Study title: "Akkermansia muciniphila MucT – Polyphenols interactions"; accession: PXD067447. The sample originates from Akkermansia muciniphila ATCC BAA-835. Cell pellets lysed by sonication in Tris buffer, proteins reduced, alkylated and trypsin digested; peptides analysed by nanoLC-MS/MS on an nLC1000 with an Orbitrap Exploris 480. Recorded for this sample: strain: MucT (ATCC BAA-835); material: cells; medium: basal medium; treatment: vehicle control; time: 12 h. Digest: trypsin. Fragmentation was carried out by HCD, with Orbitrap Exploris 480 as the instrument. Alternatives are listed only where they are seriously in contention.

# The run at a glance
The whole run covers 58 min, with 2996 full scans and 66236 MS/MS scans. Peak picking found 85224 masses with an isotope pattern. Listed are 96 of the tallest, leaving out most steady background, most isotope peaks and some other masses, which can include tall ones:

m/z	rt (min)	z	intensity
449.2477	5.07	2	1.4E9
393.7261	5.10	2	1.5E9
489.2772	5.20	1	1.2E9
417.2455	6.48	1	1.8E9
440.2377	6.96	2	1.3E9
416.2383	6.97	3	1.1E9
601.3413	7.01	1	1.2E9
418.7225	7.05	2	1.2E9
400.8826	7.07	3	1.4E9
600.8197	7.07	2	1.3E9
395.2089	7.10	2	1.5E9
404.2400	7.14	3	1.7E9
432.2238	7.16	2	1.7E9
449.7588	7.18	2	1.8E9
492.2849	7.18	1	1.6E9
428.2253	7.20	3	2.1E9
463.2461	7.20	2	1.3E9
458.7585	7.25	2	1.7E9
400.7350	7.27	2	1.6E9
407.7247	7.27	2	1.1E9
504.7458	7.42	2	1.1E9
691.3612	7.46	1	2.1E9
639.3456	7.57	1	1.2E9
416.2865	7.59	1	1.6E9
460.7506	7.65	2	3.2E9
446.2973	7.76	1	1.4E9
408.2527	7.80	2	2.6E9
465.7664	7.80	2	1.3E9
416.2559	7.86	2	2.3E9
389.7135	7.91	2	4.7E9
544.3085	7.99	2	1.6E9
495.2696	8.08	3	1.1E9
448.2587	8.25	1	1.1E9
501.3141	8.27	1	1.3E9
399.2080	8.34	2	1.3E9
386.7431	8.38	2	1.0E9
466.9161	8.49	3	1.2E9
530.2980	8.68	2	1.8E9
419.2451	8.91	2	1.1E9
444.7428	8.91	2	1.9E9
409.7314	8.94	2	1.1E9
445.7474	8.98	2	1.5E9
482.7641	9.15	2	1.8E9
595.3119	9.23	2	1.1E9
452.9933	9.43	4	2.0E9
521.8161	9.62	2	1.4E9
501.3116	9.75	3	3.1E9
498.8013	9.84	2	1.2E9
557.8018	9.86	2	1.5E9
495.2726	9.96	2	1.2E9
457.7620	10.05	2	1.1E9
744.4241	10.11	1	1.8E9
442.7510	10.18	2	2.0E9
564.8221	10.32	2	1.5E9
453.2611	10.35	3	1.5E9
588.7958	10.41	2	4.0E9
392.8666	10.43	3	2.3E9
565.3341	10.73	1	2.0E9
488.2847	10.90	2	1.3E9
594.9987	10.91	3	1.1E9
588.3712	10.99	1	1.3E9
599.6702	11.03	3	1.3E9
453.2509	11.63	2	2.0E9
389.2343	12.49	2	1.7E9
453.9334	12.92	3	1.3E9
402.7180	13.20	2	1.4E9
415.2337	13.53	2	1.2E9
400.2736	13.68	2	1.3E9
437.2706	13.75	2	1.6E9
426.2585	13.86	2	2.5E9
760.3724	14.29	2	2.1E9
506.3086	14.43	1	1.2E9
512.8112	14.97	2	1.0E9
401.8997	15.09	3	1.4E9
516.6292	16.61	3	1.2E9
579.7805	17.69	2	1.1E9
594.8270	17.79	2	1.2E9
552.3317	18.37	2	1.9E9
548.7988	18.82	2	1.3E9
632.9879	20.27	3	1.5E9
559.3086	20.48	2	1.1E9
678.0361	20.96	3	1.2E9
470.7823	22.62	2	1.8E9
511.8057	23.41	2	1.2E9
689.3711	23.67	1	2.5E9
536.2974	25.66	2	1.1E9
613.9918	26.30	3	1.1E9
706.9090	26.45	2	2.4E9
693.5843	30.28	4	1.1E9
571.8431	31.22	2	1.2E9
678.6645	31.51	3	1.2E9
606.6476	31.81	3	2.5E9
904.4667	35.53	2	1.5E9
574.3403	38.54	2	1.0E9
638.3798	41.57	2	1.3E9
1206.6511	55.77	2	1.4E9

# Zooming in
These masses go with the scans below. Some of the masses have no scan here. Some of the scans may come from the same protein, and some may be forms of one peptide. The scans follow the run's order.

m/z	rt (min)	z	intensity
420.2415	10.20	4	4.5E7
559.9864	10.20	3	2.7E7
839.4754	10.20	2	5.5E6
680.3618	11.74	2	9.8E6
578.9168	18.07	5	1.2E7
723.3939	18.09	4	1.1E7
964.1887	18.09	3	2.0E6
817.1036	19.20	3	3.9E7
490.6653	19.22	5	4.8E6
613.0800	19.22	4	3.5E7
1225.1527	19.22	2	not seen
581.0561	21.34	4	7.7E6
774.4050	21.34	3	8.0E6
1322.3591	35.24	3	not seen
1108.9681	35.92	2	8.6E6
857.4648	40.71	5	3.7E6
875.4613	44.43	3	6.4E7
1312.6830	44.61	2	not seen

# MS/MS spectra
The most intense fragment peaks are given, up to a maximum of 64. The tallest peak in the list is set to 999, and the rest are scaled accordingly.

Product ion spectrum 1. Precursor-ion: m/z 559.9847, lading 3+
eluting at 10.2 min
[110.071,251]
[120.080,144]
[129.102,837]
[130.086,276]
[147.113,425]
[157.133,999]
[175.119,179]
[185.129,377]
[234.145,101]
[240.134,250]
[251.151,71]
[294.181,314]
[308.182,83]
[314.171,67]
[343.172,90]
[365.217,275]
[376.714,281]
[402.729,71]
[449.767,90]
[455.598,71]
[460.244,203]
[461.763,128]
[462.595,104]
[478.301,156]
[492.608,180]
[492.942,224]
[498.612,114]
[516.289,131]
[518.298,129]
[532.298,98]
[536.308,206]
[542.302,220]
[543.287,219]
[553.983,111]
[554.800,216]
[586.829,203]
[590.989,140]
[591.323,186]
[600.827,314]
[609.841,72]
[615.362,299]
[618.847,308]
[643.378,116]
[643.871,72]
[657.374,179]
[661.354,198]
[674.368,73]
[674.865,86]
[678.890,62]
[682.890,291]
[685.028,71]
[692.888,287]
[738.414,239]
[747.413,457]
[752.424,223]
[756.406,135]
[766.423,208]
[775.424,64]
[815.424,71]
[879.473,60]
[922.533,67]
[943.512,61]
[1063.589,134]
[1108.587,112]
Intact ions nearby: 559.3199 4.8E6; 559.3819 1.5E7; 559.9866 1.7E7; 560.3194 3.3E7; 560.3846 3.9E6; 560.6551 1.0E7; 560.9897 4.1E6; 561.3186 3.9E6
Putative peptide: AIEKKGEGIHHIAFK [99%]
From: Methylmalonyl-CoA epimerase (Amuc_0200, B2UM95)
Fragment matches: 147.113 = y1+; 294.181 = y2+; 365.217 = y3+; 478.301 = y4+; 615.362 = y5+; 308.182 = y5++; 752.424 = y6+; 376.714 = y6++; 922.533 = y8+; 461.763 = y8++; 1108.587 = y10+; 554.800 = y10++; 618.847 = y11++; 682.890 = y12++; 455.598 = y12+++; 747.413 = y13++; 498.612 = y13+++; 536.308 = y14+++; 185.129 = b2+; 314.171 = b3+; 1063.589 = b10+; 532.298 = b10++; 600.827 = b11++; 657.374 = b12++; 692.888 = b13++; 766.423 = b14++; 129.102 = y1-H2O+; 130.086 = y1-NH3+; 609.841 = y11-H2O++; 738.414 = b7-H2O+; 157.133 = a2+; 553.983 = precursor-H2O+++; 251.151 = internal IH; 110.071 = Imm-H; 120.080 = Imm-F

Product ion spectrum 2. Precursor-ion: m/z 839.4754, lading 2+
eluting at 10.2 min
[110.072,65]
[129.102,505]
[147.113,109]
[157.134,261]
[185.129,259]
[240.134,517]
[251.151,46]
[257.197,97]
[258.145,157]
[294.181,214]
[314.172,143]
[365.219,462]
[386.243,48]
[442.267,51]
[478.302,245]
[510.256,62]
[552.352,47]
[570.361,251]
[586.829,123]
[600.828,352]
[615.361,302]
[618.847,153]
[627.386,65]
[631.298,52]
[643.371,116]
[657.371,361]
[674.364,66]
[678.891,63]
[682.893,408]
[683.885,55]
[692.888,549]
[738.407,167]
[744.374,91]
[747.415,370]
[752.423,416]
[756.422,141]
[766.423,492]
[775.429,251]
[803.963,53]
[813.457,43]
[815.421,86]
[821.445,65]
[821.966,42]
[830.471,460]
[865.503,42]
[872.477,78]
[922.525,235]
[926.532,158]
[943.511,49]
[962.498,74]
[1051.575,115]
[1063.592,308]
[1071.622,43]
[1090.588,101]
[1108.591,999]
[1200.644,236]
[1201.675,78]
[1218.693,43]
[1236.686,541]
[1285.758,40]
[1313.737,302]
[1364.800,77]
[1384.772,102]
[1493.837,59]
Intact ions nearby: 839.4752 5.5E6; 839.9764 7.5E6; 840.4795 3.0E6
The same neutral mass as scan 1, at another charge and at about the same time. Shared peaks include scan 1's y4+, y5+, y6+, y8+, y10+, y11++, y12++ and y13++.
Putative peptide: AIEKKGEGIHHIAFK [99%]
From: Methylmalonyl-CoA epimerase (Amuc_0200, B2UM95)
Fragment matches: 147.113 = y1+; 294.181 = y2+; 365.219 = y3+; 478.302 = y4+; 615.361 = y5+; 752.423 = y6+; 865.503 = y7+; 922.525 = y8+; 1051.575 = y9+; 1108.591 = y10+; 1236.686 = y11+; 618.847 = y11++; 682.893 = y12++; 1493.837 = y13+; 747.415 = y13++; 803.963 = y14++; 185.129 = b2+; 314.172 = b3+; 442.267 = b4+; 570.361 = b5+; 627.386 = b6+; 756.422 = b7+; 926.532 = b9+; 1063.592 = b10+; 1200.644 = b11+; 600.828 = b11++; 1313.737 = b12+; 657.371 = b12++; 1384.772 = b13+; 692.888 = b13++; 766.423 = b14++; 129.102 = y1-H2O+; 1090.588 = y10-H2O+; 552.352 = b5-H2O+; 683.885 = b13-H2O++; 157.134 = a2+; 830.471 = precursor-H2O++; 240.134 = internal EK-H2O; 251.151 = internal IH; 257.197 = internal KK; 258.145 = internal EK; 386.243 = internal EKK; 110.072 = Imm-H

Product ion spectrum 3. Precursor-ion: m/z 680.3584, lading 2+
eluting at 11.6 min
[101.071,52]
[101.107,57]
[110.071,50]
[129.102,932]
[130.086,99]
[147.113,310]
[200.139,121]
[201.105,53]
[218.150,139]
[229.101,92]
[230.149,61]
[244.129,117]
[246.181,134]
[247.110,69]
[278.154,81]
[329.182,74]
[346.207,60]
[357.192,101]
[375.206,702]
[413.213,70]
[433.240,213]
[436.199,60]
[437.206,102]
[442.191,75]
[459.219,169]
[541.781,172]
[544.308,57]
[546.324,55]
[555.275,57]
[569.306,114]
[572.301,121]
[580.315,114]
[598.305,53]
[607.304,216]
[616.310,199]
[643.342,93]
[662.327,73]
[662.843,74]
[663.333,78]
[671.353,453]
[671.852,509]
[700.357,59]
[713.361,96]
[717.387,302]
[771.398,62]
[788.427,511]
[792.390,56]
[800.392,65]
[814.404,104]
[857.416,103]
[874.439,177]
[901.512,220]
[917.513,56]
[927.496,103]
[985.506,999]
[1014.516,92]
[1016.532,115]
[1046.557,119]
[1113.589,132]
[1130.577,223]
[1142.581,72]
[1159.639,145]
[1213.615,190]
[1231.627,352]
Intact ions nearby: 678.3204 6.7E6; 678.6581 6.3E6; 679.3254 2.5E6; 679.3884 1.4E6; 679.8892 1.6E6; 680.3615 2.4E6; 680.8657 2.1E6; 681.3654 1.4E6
Putative peptide: KTNDIAGNISQAK [90%]
From: Methylmalonyl-CoA epimerase (Amuc_0200, B2UM95)
Fragment matches: 147.113 = y1+; 218.150 = y2+; 346.207 = y3+; 433.240 = y4+; 546.324 = y5+; 717.387 = y7+; 788.427 = y8+; 901.512 = y9+; 1016.532 = y10+; 1130.577 = y11+; 1231.627 = y12+; 616.310 = y12++; 230.149 = b2+; 459.219 = b4+; 572.301 = b5+; 643.342 = b6+; 700.357 = b7+; 814.404 = b8+; 927.496 = b9+; 1014.516 = b10+; 1142.581 = b11+; 1213.615 = b12+; 607.304 = b12++; 129.102 = y1-H2O+; 130.086 = y1-NH3+; 200.139 = y2-H2O+; 329.182 = y3-NH3+; 771.398 = y8-NH3+; 442.191 = b4-NH3+; 555.275 = b5-NH3+; 598.305 = b12-H2O++; 101.107 = a1+; 544.308 = a5+; 671.353 = precursor-H2O++; 671.852 = precursor-NH3++; 101.071 = Imm-Q

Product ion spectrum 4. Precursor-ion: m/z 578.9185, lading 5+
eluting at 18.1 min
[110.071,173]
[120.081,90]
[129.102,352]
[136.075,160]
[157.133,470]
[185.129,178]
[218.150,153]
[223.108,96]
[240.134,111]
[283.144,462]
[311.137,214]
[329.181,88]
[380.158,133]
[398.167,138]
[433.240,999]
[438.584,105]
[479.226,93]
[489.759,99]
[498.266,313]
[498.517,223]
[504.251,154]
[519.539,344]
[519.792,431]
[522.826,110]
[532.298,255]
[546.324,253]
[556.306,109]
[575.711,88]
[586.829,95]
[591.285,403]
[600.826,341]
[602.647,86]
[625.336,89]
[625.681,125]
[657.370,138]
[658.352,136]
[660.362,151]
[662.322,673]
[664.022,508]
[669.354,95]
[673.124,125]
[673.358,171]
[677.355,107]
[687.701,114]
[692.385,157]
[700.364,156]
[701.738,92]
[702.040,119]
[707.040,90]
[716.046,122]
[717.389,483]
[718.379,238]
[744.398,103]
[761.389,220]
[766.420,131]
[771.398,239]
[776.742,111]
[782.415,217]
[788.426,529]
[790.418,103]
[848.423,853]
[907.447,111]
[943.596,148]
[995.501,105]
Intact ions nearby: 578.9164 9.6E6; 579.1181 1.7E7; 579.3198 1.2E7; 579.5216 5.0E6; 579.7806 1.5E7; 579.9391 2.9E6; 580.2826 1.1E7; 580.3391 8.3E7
Compared with scan 2, this peptide measures about 1212.62 Da heavier. The peaks in common include scan 2's b2+, b11++, b12++ and b14++.
Putative peptide: AIEKKGEGIHHIAFKTNDIAGNISQAK [99%]
From: Methylmalonyl-CoA epimerase (Amuc_0200, B2UM95)
Fragment matches: 218.150 = y2+; 433.240 = y4+; 546.324 = y5+; 660.362 = y6+; 717.389 = y7+; 788.426 = y8+; 185.129 = b2+; 532.298 = b10++; 600.826 = b11++; 657.370 = b12++; 438.584 = b12+++; 766.420 = b14++; 625.681 = b17+++; 664.022 = b18+++; 744.398 = b21+++; 782.415 = b22+++; 129.102 = y1-H2O+; 329.181 = y3-NH3+; 700.364 = y7-NH3+; 771.398 = y8-NH3+; 157.133 = a2+; 110.071 = Imm-H; 120.081 = Imm-F
Further peaks fit a co-eluting peptide: YFSVASGGGTGR, charge 2, m/z 579.78; its peaks: 311.137 = b2+; 504.251 = y6+; 591.285 = y7+; 662.322 = y8+; 761.389 = y9+; 848.423 = y10+

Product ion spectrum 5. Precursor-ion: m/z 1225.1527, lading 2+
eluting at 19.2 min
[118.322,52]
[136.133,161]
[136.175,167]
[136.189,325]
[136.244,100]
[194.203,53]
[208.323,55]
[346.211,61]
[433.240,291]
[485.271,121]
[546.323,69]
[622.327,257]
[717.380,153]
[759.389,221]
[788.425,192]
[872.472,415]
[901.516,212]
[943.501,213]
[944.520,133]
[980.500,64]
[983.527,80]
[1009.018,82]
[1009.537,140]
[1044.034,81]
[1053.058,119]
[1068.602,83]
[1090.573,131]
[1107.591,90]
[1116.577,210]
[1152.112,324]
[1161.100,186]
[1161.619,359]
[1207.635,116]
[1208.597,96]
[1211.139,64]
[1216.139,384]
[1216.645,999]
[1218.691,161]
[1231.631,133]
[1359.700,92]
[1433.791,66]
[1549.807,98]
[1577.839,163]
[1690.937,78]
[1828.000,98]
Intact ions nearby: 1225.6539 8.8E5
Relative to scan 4, this peptide measures about 441.27 Da lighter. Shared peaks include scan 4's y4+, y5+, y7+ and y8+.
Putative peptide: KGEGIHHIAFKTNDIAGNISQAK [99%]
From: Methylmalonyl-CoA epimerase (Amuc_0200, B2UM95)
Fragment matches: 346.211 = y3+; 433.240 = y4+; 546.323 = y5+; 717.380 = y7+; 788.425 = y8+; 901.516 = y9+; 1231.631 = y12+; 1359.700 = y13+; 1577.839 = y15+; 1690.937 = y16+; 1828.000 = y17+; 1161.100 = y22++; 485.271 = b5+; 622.327 = b6+; 759.389 = b7+; 872.472 = b8+; 943.501 = b9+; 1090.573 = b10+; 1218.691 = b11+; 1433.791 = b13+; 1009.018 = b19++; 1116.577 = b21++; 1152.112 = b22++; 1044.034 = b20-NH3++; 1107.591 = b21-H2O++; 1216.139 = precursor-H2O++; 1216.645 = precursor-NH3++

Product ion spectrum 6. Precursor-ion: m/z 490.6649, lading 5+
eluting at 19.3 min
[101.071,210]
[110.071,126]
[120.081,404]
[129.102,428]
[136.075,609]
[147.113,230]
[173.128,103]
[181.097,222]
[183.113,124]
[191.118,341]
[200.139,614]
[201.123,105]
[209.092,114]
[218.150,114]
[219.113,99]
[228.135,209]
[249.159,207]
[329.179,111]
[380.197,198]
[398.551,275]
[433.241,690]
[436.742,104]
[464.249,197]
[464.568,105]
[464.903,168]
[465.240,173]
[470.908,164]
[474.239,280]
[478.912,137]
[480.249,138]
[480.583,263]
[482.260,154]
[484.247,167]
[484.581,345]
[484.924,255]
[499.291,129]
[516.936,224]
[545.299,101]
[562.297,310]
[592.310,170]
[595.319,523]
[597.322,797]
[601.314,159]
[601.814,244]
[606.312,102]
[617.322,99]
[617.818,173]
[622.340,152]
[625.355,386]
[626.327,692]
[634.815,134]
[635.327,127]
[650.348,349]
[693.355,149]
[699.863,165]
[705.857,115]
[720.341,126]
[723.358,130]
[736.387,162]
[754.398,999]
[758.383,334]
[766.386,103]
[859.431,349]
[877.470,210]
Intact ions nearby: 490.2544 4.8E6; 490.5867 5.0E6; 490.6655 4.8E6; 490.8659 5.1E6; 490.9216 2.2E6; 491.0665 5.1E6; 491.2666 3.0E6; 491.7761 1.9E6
Against scan 4, the neutral mass is about 441.27 Da lighter. Recurring here: scan 4's y2+ and y4+. Shifted by that mass, divided by the ion's charge: that scan's b11++ to 380.197 (b7++ here), b12++ to 436.742 (b8++ here), b18+++ to 516.936 (b14+++ here), b21+++ to 597.322 (b17+++ here), b22+++ to 635.327 (b18+++ here).
Putative peptide: KGEGIHHIAFKTNDIAGNISQAK [90%]
From: Methylmalonyl-CoA epimerase (Amuc_0200, B2UM95)
Fragment matches: 147.113 = y1+; 218.150 = y2+; 433.241 = y4+; 622.340 = b6+; 380.197 = b7++; 436.742 = b8++; 516.936 = b14+++; 597.322 = b17+++; 635.327 = b18+++; 129.102 = y1-H2O+; 200.139 = y2-H2O+; 201.123 = y2-NH3+; 329.179 = y3-NH3+; 766.386 = b14-NH3++; 101.071 = Imm-Q; 110.071 = Imm-H; 120.081 = Imm-F

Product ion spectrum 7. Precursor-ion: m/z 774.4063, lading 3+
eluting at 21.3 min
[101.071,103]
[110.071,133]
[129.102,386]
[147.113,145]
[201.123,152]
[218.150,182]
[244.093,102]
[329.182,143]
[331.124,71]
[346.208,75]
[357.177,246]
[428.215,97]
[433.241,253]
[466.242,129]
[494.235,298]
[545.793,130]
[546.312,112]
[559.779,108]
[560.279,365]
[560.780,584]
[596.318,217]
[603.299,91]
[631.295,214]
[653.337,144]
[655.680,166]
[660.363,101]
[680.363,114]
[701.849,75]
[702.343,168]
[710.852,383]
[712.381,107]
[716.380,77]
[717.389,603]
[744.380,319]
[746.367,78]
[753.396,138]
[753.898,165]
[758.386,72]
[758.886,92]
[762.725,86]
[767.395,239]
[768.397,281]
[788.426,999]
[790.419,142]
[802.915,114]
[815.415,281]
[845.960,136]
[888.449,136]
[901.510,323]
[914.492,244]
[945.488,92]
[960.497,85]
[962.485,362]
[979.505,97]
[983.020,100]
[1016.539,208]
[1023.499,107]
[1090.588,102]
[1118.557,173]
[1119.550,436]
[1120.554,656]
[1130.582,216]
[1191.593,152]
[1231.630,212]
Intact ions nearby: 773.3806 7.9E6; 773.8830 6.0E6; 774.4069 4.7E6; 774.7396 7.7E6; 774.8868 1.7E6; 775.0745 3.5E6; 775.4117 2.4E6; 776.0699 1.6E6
Relative to scan 6, the neutral mass is about 128.09 Da lighter. Recurring here: that scan's y1+, y2+ and y4+.
Putative peptide: GEGIHHIAFKTNDIAGNISQAK [99%]
From: Methylmalonyl-CoA epimerase (Amuc_0200, B2UM95)
Fragment matches: 147.113 = y1+; 218.150 = y2+; 346.208 = y3+; 433.241 = y4+; 660.363 = y6+; 717.389 = y7+; 788.426 = y8+; 901.510 = y9+; 1016.539 = y10+; 1130.582 = y11+; 1231.630 = y12+; 680.363 = y13++; 753.898 = y14++; 845.960 = y16++; 914.492 = y17++; 983.020 = y18++; 712.381 = y20+++; 244.093 = b3+; 357.177 = b4+; 494.235 = b5+; 631.295 = b6+; 744.380 = b7+; 815.415 = b8+; 962.485 = b9+; 1090.588 = b10+; 545.793 = b10++; 596.318 = b11++; 653.337 = b12++; 710.852 = b13++; 767.395 = b14++; 802.915 = b15++; 888.449 = b17++; 129.102 = y1-H2O+; 201.123 = y2-NH3+; 329.182 = y3-NH3+; 701.849 = b13-H2O++; 702.343 = b13-NH3++; 758.386 = b14-H2O++; 758.886 = b14-NH3++; 979.505 = b19-H2O++; 466.242 = a5+; 603.299 = a6+; 716.380 = a7+; 768.397 = precursor-H2O+++; 331.124 = internal TND; 101.071 = Imm-Q; 110.071 = Imm-H

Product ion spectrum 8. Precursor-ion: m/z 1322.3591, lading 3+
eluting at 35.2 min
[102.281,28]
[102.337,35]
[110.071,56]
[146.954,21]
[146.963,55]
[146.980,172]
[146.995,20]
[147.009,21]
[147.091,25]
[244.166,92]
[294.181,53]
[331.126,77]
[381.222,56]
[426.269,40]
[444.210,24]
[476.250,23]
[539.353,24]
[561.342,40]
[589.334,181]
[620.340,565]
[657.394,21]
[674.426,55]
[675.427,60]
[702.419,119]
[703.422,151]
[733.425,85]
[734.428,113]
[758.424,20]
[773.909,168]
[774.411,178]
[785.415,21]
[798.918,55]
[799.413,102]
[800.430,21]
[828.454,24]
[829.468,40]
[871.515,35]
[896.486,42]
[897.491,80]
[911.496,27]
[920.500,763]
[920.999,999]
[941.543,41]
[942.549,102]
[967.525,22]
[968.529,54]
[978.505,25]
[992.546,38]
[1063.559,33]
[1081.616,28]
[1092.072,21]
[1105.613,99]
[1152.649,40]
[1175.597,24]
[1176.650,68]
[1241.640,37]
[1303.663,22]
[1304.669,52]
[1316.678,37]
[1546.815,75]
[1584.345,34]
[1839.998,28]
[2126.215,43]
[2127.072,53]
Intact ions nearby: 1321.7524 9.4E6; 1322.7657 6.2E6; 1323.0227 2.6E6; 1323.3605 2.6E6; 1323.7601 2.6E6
Putative peptide: TNDIAGNISQAKEAGLTVLNDPPVPGAHNTQVTFLHPK [60%]
From: Methylmalonyl-CoA epimerase (Amuc_0200, B2UM95), if the peptide is right
Fragment matches: 244.166 = y2+; 381.222 = y3+; 1546.815 = y14+; 773.909 = y14++; 1839.998 = y17+; 920.500 = y17++; 331.126 = b3+; 444.210 = b4+; 1304.669 = y11-NH3+; 911.496 = y17-H2O++; 1316.678 = precursor-NH3+++; 294.181 = internal PPV; 476.250 = internal QVTF; 110.071 = Imm-H; 774.411 = y14++ isotope; 920.999 = y17++ isotope

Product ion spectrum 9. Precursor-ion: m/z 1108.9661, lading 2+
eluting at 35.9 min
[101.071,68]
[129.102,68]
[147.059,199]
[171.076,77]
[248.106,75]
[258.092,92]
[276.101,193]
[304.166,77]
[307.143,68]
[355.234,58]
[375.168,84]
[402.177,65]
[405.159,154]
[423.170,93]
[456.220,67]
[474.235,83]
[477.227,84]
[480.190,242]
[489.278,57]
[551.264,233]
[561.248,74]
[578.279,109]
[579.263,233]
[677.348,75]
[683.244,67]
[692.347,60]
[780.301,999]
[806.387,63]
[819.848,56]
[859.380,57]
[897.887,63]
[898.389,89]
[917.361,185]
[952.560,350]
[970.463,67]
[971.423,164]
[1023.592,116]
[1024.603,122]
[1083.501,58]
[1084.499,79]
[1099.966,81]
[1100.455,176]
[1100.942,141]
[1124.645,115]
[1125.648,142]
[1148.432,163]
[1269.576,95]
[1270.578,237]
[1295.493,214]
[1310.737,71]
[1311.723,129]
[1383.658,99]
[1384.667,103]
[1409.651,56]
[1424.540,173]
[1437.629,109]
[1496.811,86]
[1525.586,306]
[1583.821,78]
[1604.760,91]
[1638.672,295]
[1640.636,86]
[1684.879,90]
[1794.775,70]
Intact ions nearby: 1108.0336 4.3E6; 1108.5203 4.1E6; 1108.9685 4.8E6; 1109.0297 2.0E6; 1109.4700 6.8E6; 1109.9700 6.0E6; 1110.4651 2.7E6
Putative peptide: C[+71.0371]TFGVLTEFCQHPGSCECGK [75%]
From: Methylmalonyl-CoA epimerase (Amuc_0200, B2UM95), if the peptide is right
Fragment matches: 307.143 = y3+; 683.244 = y7+; 780.301 = y8+; 917.361 = y9+; 1148.432 = y11+; 1295.493 = y12+; 1424.540 = y13+; 1525.586 = y14+; 1638.672 = y15+; 819.848 = y15++; 1794.775 = y17+; 897.887 = y17++; 971.423 = y18++; 276.101 = b2+; 423.170 = b3+; 480.190 = b4+; 579.263 = b5+; 692.347 = b6+; 1437.629 = b12+; 129.102 = y1-H2O+; 258.092 = b2-H2O+; 405.159 = b3-H2O+; 561.248 = b5-H2O+; 147.059 = a1+; 248.106 = a2+; 551.264 = a5+; 1099.966 = precursor-H2O++; 1100.455 = precursor-NH3++; 304.166 = internal FGV; 101.071 = Imm-Q; 898.389 = y17++ isotope

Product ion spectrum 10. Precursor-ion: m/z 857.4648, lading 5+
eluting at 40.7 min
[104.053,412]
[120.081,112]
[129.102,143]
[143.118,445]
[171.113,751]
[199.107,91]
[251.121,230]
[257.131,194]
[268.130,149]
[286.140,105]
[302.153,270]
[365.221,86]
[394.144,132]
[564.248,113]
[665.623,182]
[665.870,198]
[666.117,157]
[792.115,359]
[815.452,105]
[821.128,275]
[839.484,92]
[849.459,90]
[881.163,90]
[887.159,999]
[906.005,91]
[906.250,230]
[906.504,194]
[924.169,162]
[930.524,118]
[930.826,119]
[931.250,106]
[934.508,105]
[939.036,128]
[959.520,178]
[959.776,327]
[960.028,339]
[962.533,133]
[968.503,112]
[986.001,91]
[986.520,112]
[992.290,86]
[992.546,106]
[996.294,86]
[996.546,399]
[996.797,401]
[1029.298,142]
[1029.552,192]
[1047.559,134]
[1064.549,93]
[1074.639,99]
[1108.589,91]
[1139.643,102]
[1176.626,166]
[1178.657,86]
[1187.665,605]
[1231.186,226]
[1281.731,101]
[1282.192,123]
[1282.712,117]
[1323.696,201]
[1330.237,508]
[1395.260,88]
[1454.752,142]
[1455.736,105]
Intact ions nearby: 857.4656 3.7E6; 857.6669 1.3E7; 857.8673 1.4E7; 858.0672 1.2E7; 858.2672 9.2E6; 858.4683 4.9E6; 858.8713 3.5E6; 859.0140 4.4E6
Putative peptide: VAMFDVAGVHIELLEPTSPESAIAKAIEKKGEGIHHIAFK [90%]
From: Methylmalonyl-CoA epimerase (Amuc_0200, B2UM95)
Fragment matches: 365.221 = y3+; 1108.589 = y10+; 839.484 = y15++; 939.036 = y17++; 1074.639 = y20++; 1187.665 = y22++; 792.115 = y22+++; 1231.186 = y23++; 821.128 = y23+++; 1281.731 = y24++; 1330.237 = y25++; 887.159 = y25+++; 171.113 = b2+; 302.153 = b3+; 564.248 = b5+; 930.826 = b27+++; 129.102 = y1-H2O+; 930.524 = y17-NH3++; 1178.657 = y22-H2O++; 143.118 = a2+; 199.107 = internal PT; 286.140 = internal DVA; 394.144 = internal MFD; 104.053 = Imm-M; 120.081 = Imm-F

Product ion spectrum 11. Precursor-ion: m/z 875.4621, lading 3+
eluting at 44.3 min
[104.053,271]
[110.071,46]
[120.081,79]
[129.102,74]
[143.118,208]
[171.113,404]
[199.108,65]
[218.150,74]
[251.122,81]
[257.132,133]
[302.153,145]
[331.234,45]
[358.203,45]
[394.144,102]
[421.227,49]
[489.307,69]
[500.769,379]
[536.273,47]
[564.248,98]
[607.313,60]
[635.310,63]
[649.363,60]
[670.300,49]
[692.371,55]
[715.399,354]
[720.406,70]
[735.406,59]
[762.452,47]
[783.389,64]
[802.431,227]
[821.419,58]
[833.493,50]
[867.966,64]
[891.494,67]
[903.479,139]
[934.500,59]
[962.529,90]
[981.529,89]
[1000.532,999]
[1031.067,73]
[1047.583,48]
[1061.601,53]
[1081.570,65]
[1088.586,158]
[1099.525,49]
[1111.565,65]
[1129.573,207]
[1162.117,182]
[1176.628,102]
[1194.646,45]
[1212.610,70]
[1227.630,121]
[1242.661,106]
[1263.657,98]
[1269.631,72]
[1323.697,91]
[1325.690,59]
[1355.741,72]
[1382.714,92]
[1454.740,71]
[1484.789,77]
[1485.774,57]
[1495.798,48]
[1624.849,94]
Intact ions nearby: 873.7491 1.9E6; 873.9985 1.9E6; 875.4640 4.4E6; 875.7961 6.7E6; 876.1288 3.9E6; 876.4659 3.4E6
Compared with scan 10, the neutral mass is about 1658.92 Da lighter. Shared peaks include scan 10's b2+, b3+ and b5+. Moved by the same mass, divided by the ion's charge: that scan's y22++ to 358.203 (y7++ here), y25++ to 500.769 (y10++ here).
Putative peptide: VAMFDVAGVHIELLEPTSPESAIAK [99%]
From: Methylmalonyl-CoA epimerase (Amuc_0200, B2UM95)
Fragment matches: 218.150 = y2+; 331.234 = y3+; 489.307 = y5+; 715.399 = y7+; 358.203 = y7++; 802.431 = y8+; 903.479 = y9+; 1000.532 = y10+; 500.769 = y10++; 1129.573 = y11+; 1242.661 = y12+; 1355.741 = y13+; 1484.789 = y14+; 867.966 = y16++; 981.529 = y19++; 1031.067 = y20++; 1088.586 = y21++; 1162.117 = y22++; 1227.630 = y23++; 171.113 = b2+; 302.153 = b3+; 564.248 = b5+; 1269.631 = b12+; 1382.714 = b13+; 1495.798 = b14+; 1624.849 = b15+; 129.102 = y1-H2O+; 1111.565 = y11-H2O+; 143.118 = a2+; 199.108 = internal PT; 394.144 = internal MFD; 104.053 = Imm-M; 110.071 = Imm-H; 120.081 = Imm-F

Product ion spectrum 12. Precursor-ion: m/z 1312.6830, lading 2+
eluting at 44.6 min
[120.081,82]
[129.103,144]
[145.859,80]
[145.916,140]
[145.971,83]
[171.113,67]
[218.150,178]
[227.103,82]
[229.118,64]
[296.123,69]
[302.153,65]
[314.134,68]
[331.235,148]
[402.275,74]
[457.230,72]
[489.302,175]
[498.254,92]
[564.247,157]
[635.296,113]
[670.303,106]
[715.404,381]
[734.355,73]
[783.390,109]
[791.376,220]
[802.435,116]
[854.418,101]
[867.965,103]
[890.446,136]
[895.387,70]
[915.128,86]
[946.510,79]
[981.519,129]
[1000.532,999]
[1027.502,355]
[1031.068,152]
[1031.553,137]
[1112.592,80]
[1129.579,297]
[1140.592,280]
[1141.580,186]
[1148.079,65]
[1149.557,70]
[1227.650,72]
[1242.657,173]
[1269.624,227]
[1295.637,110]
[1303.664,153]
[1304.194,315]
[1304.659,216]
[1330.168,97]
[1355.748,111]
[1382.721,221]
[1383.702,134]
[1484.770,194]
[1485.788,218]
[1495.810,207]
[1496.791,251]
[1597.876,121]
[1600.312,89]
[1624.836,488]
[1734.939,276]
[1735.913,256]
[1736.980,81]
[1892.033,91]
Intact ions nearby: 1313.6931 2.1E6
Same neutral mass as scan 11, at another charge and at about the same time. The peaks in common include that scan's y11+, y12+, y13+, y14+, y16++, y19++, y20++ and y23++.
Putative peptide: VAMFDVAGVHIELLEPTSPESAIAK [99%]
From: Methylmalonyl-CoA epimerase (Amuc_0200, B2UM95)
Fragment matches: 218.150 = y2+; 331.235 = y3+; 402.275 = y4+; 489.302 = y5+; 715.404 = y7+; 802.435 = y8+; 1000.532 = y10+; 1129.579 = y11+; 1242.657 = y12+; 1355.748 = y13+; 1484.770 = y14+; 1597.876 = y15+; 1734.939 = y16+; 867.965 = y16++; 981.519 = y19++; 1031.068 = y20++; 1227.650 = y23++; 171.113 = b2+; 302.153 = b3+; 564.247 = b5+; 734.355 = b7+; 791.376 = b8+; 890.446 = b9+; 1027.502 = b10+; 1140.592 = b11+; 1269.624 = b12+; 1382.721 = b13+; 1495.810 = b14+; 1624.836 = b15+; 129.103 = y1-H2O+; 1112.592 = a11+; 1303.664 = precursor-H2O++; 1304.194 = precursor-NH3++; 227.103 = internal EP; 296.123 = internal SPE-H2O; 314.134 = internal SPE; 498.254 = internal PESAI; 120.081 = Imm-F

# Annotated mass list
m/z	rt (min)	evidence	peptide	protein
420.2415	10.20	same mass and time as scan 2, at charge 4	AIEKKGEGIHHIAFK	Methylmalonyl-CoA epimerase (B2UM95)
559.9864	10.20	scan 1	AIEKKGEGIHHIAFK	Methylmalonyl-CoA epimerase (B2UM95)
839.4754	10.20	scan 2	AIEKKGEGIHHIAFK	Methylmalonyl-CoA epimerase (B2UM95)
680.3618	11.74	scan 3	KTNDIAGNISQAK	Methylmalonyl-CoA epimerase (B2UM95)
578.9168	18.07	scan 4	AIEKKGEGIHHIAFKTNDIAGNISQAK	Methylmalonyl-CoA epimerase (B2UM95)
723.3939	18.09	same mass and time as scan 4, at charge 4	AIEKKGEGIHHIAFKTNDIAGNISQAK	Methylmalonyl-CoA epimerase (B2UM95)
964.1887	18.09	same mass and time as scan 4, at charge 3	AIEKKGEGIHHIAFKTNDIAGNISQAK	Methylmalonyl-CoA epimerase (B2UM95)
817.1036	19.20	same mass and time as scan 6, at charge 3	KGEGIHHIAFKTNDIAGNISQAK	Methylmalonyl-CoA epimerase (B2UM95)
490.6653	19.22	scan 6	KGEGIHHIAFKTNDIAGNISQAK	Methylmalonyl-CoA epimerase (B2UM95)
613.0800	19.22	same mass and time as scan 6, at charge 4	KGEGIHHIAFKTNDIAGNISQAK	Methylmalonyl-CoA epimerase (B2UM95)
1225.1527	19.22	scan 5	KGEGIHHIAFKTNDIAGNISQAK	Methylmalonyl-CoA epimerase (B2UM95)
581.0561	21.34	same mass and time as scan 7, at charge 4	GEGIHHIAFKTNDIAGNISQAK	Methylmalonyl-CoA epimerase (B2UM95)
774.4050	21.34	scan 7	GEGIHHIAFKTNDIAGNISQAK	Methylmalonyl-CoA epimerase (B2UM95)
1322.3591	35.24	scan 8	TNDIAGNISQAKEAGLTVLNDPPVPGAHNTQVTFLHPK (uncertain)	Methylmalonyl-CoA epimerase (B2UM95), if the peptide is right
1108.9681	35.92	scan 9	C[+71.0371]TFGVLTEFCQHPGSCECGK (uncertain)	Methylmalonyl-CoA epimerase (B2UM95), if the peptide is right
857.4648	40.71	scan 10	VAMFDVAGVHIELLEPTSPESAIAKAIEKKGEGIHHIAFK	Methylmalonyl-CoA epimerase (B2UM95)
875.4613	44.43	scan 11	VAMFDVAGVHIELLEPTSPESAIAK	Methylmalonyl-CoA epimerase (B2UM95)
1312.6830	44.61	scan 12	VAMFDVAGVHIELLEPTSPESAIAK	Methylmalonyl-CoA epimerase (B2UM95)

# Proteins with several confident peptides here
- Scans 1, 2, 3, 4, 5, 6, 7, 10, 11 and 12: 7 peptides of Methylmalonyl-CoA epimerase (Amuc_0200, B2UM95). These scans cover residues 43-94 of its 140 residues. Scans 8 and 9 may belong here too.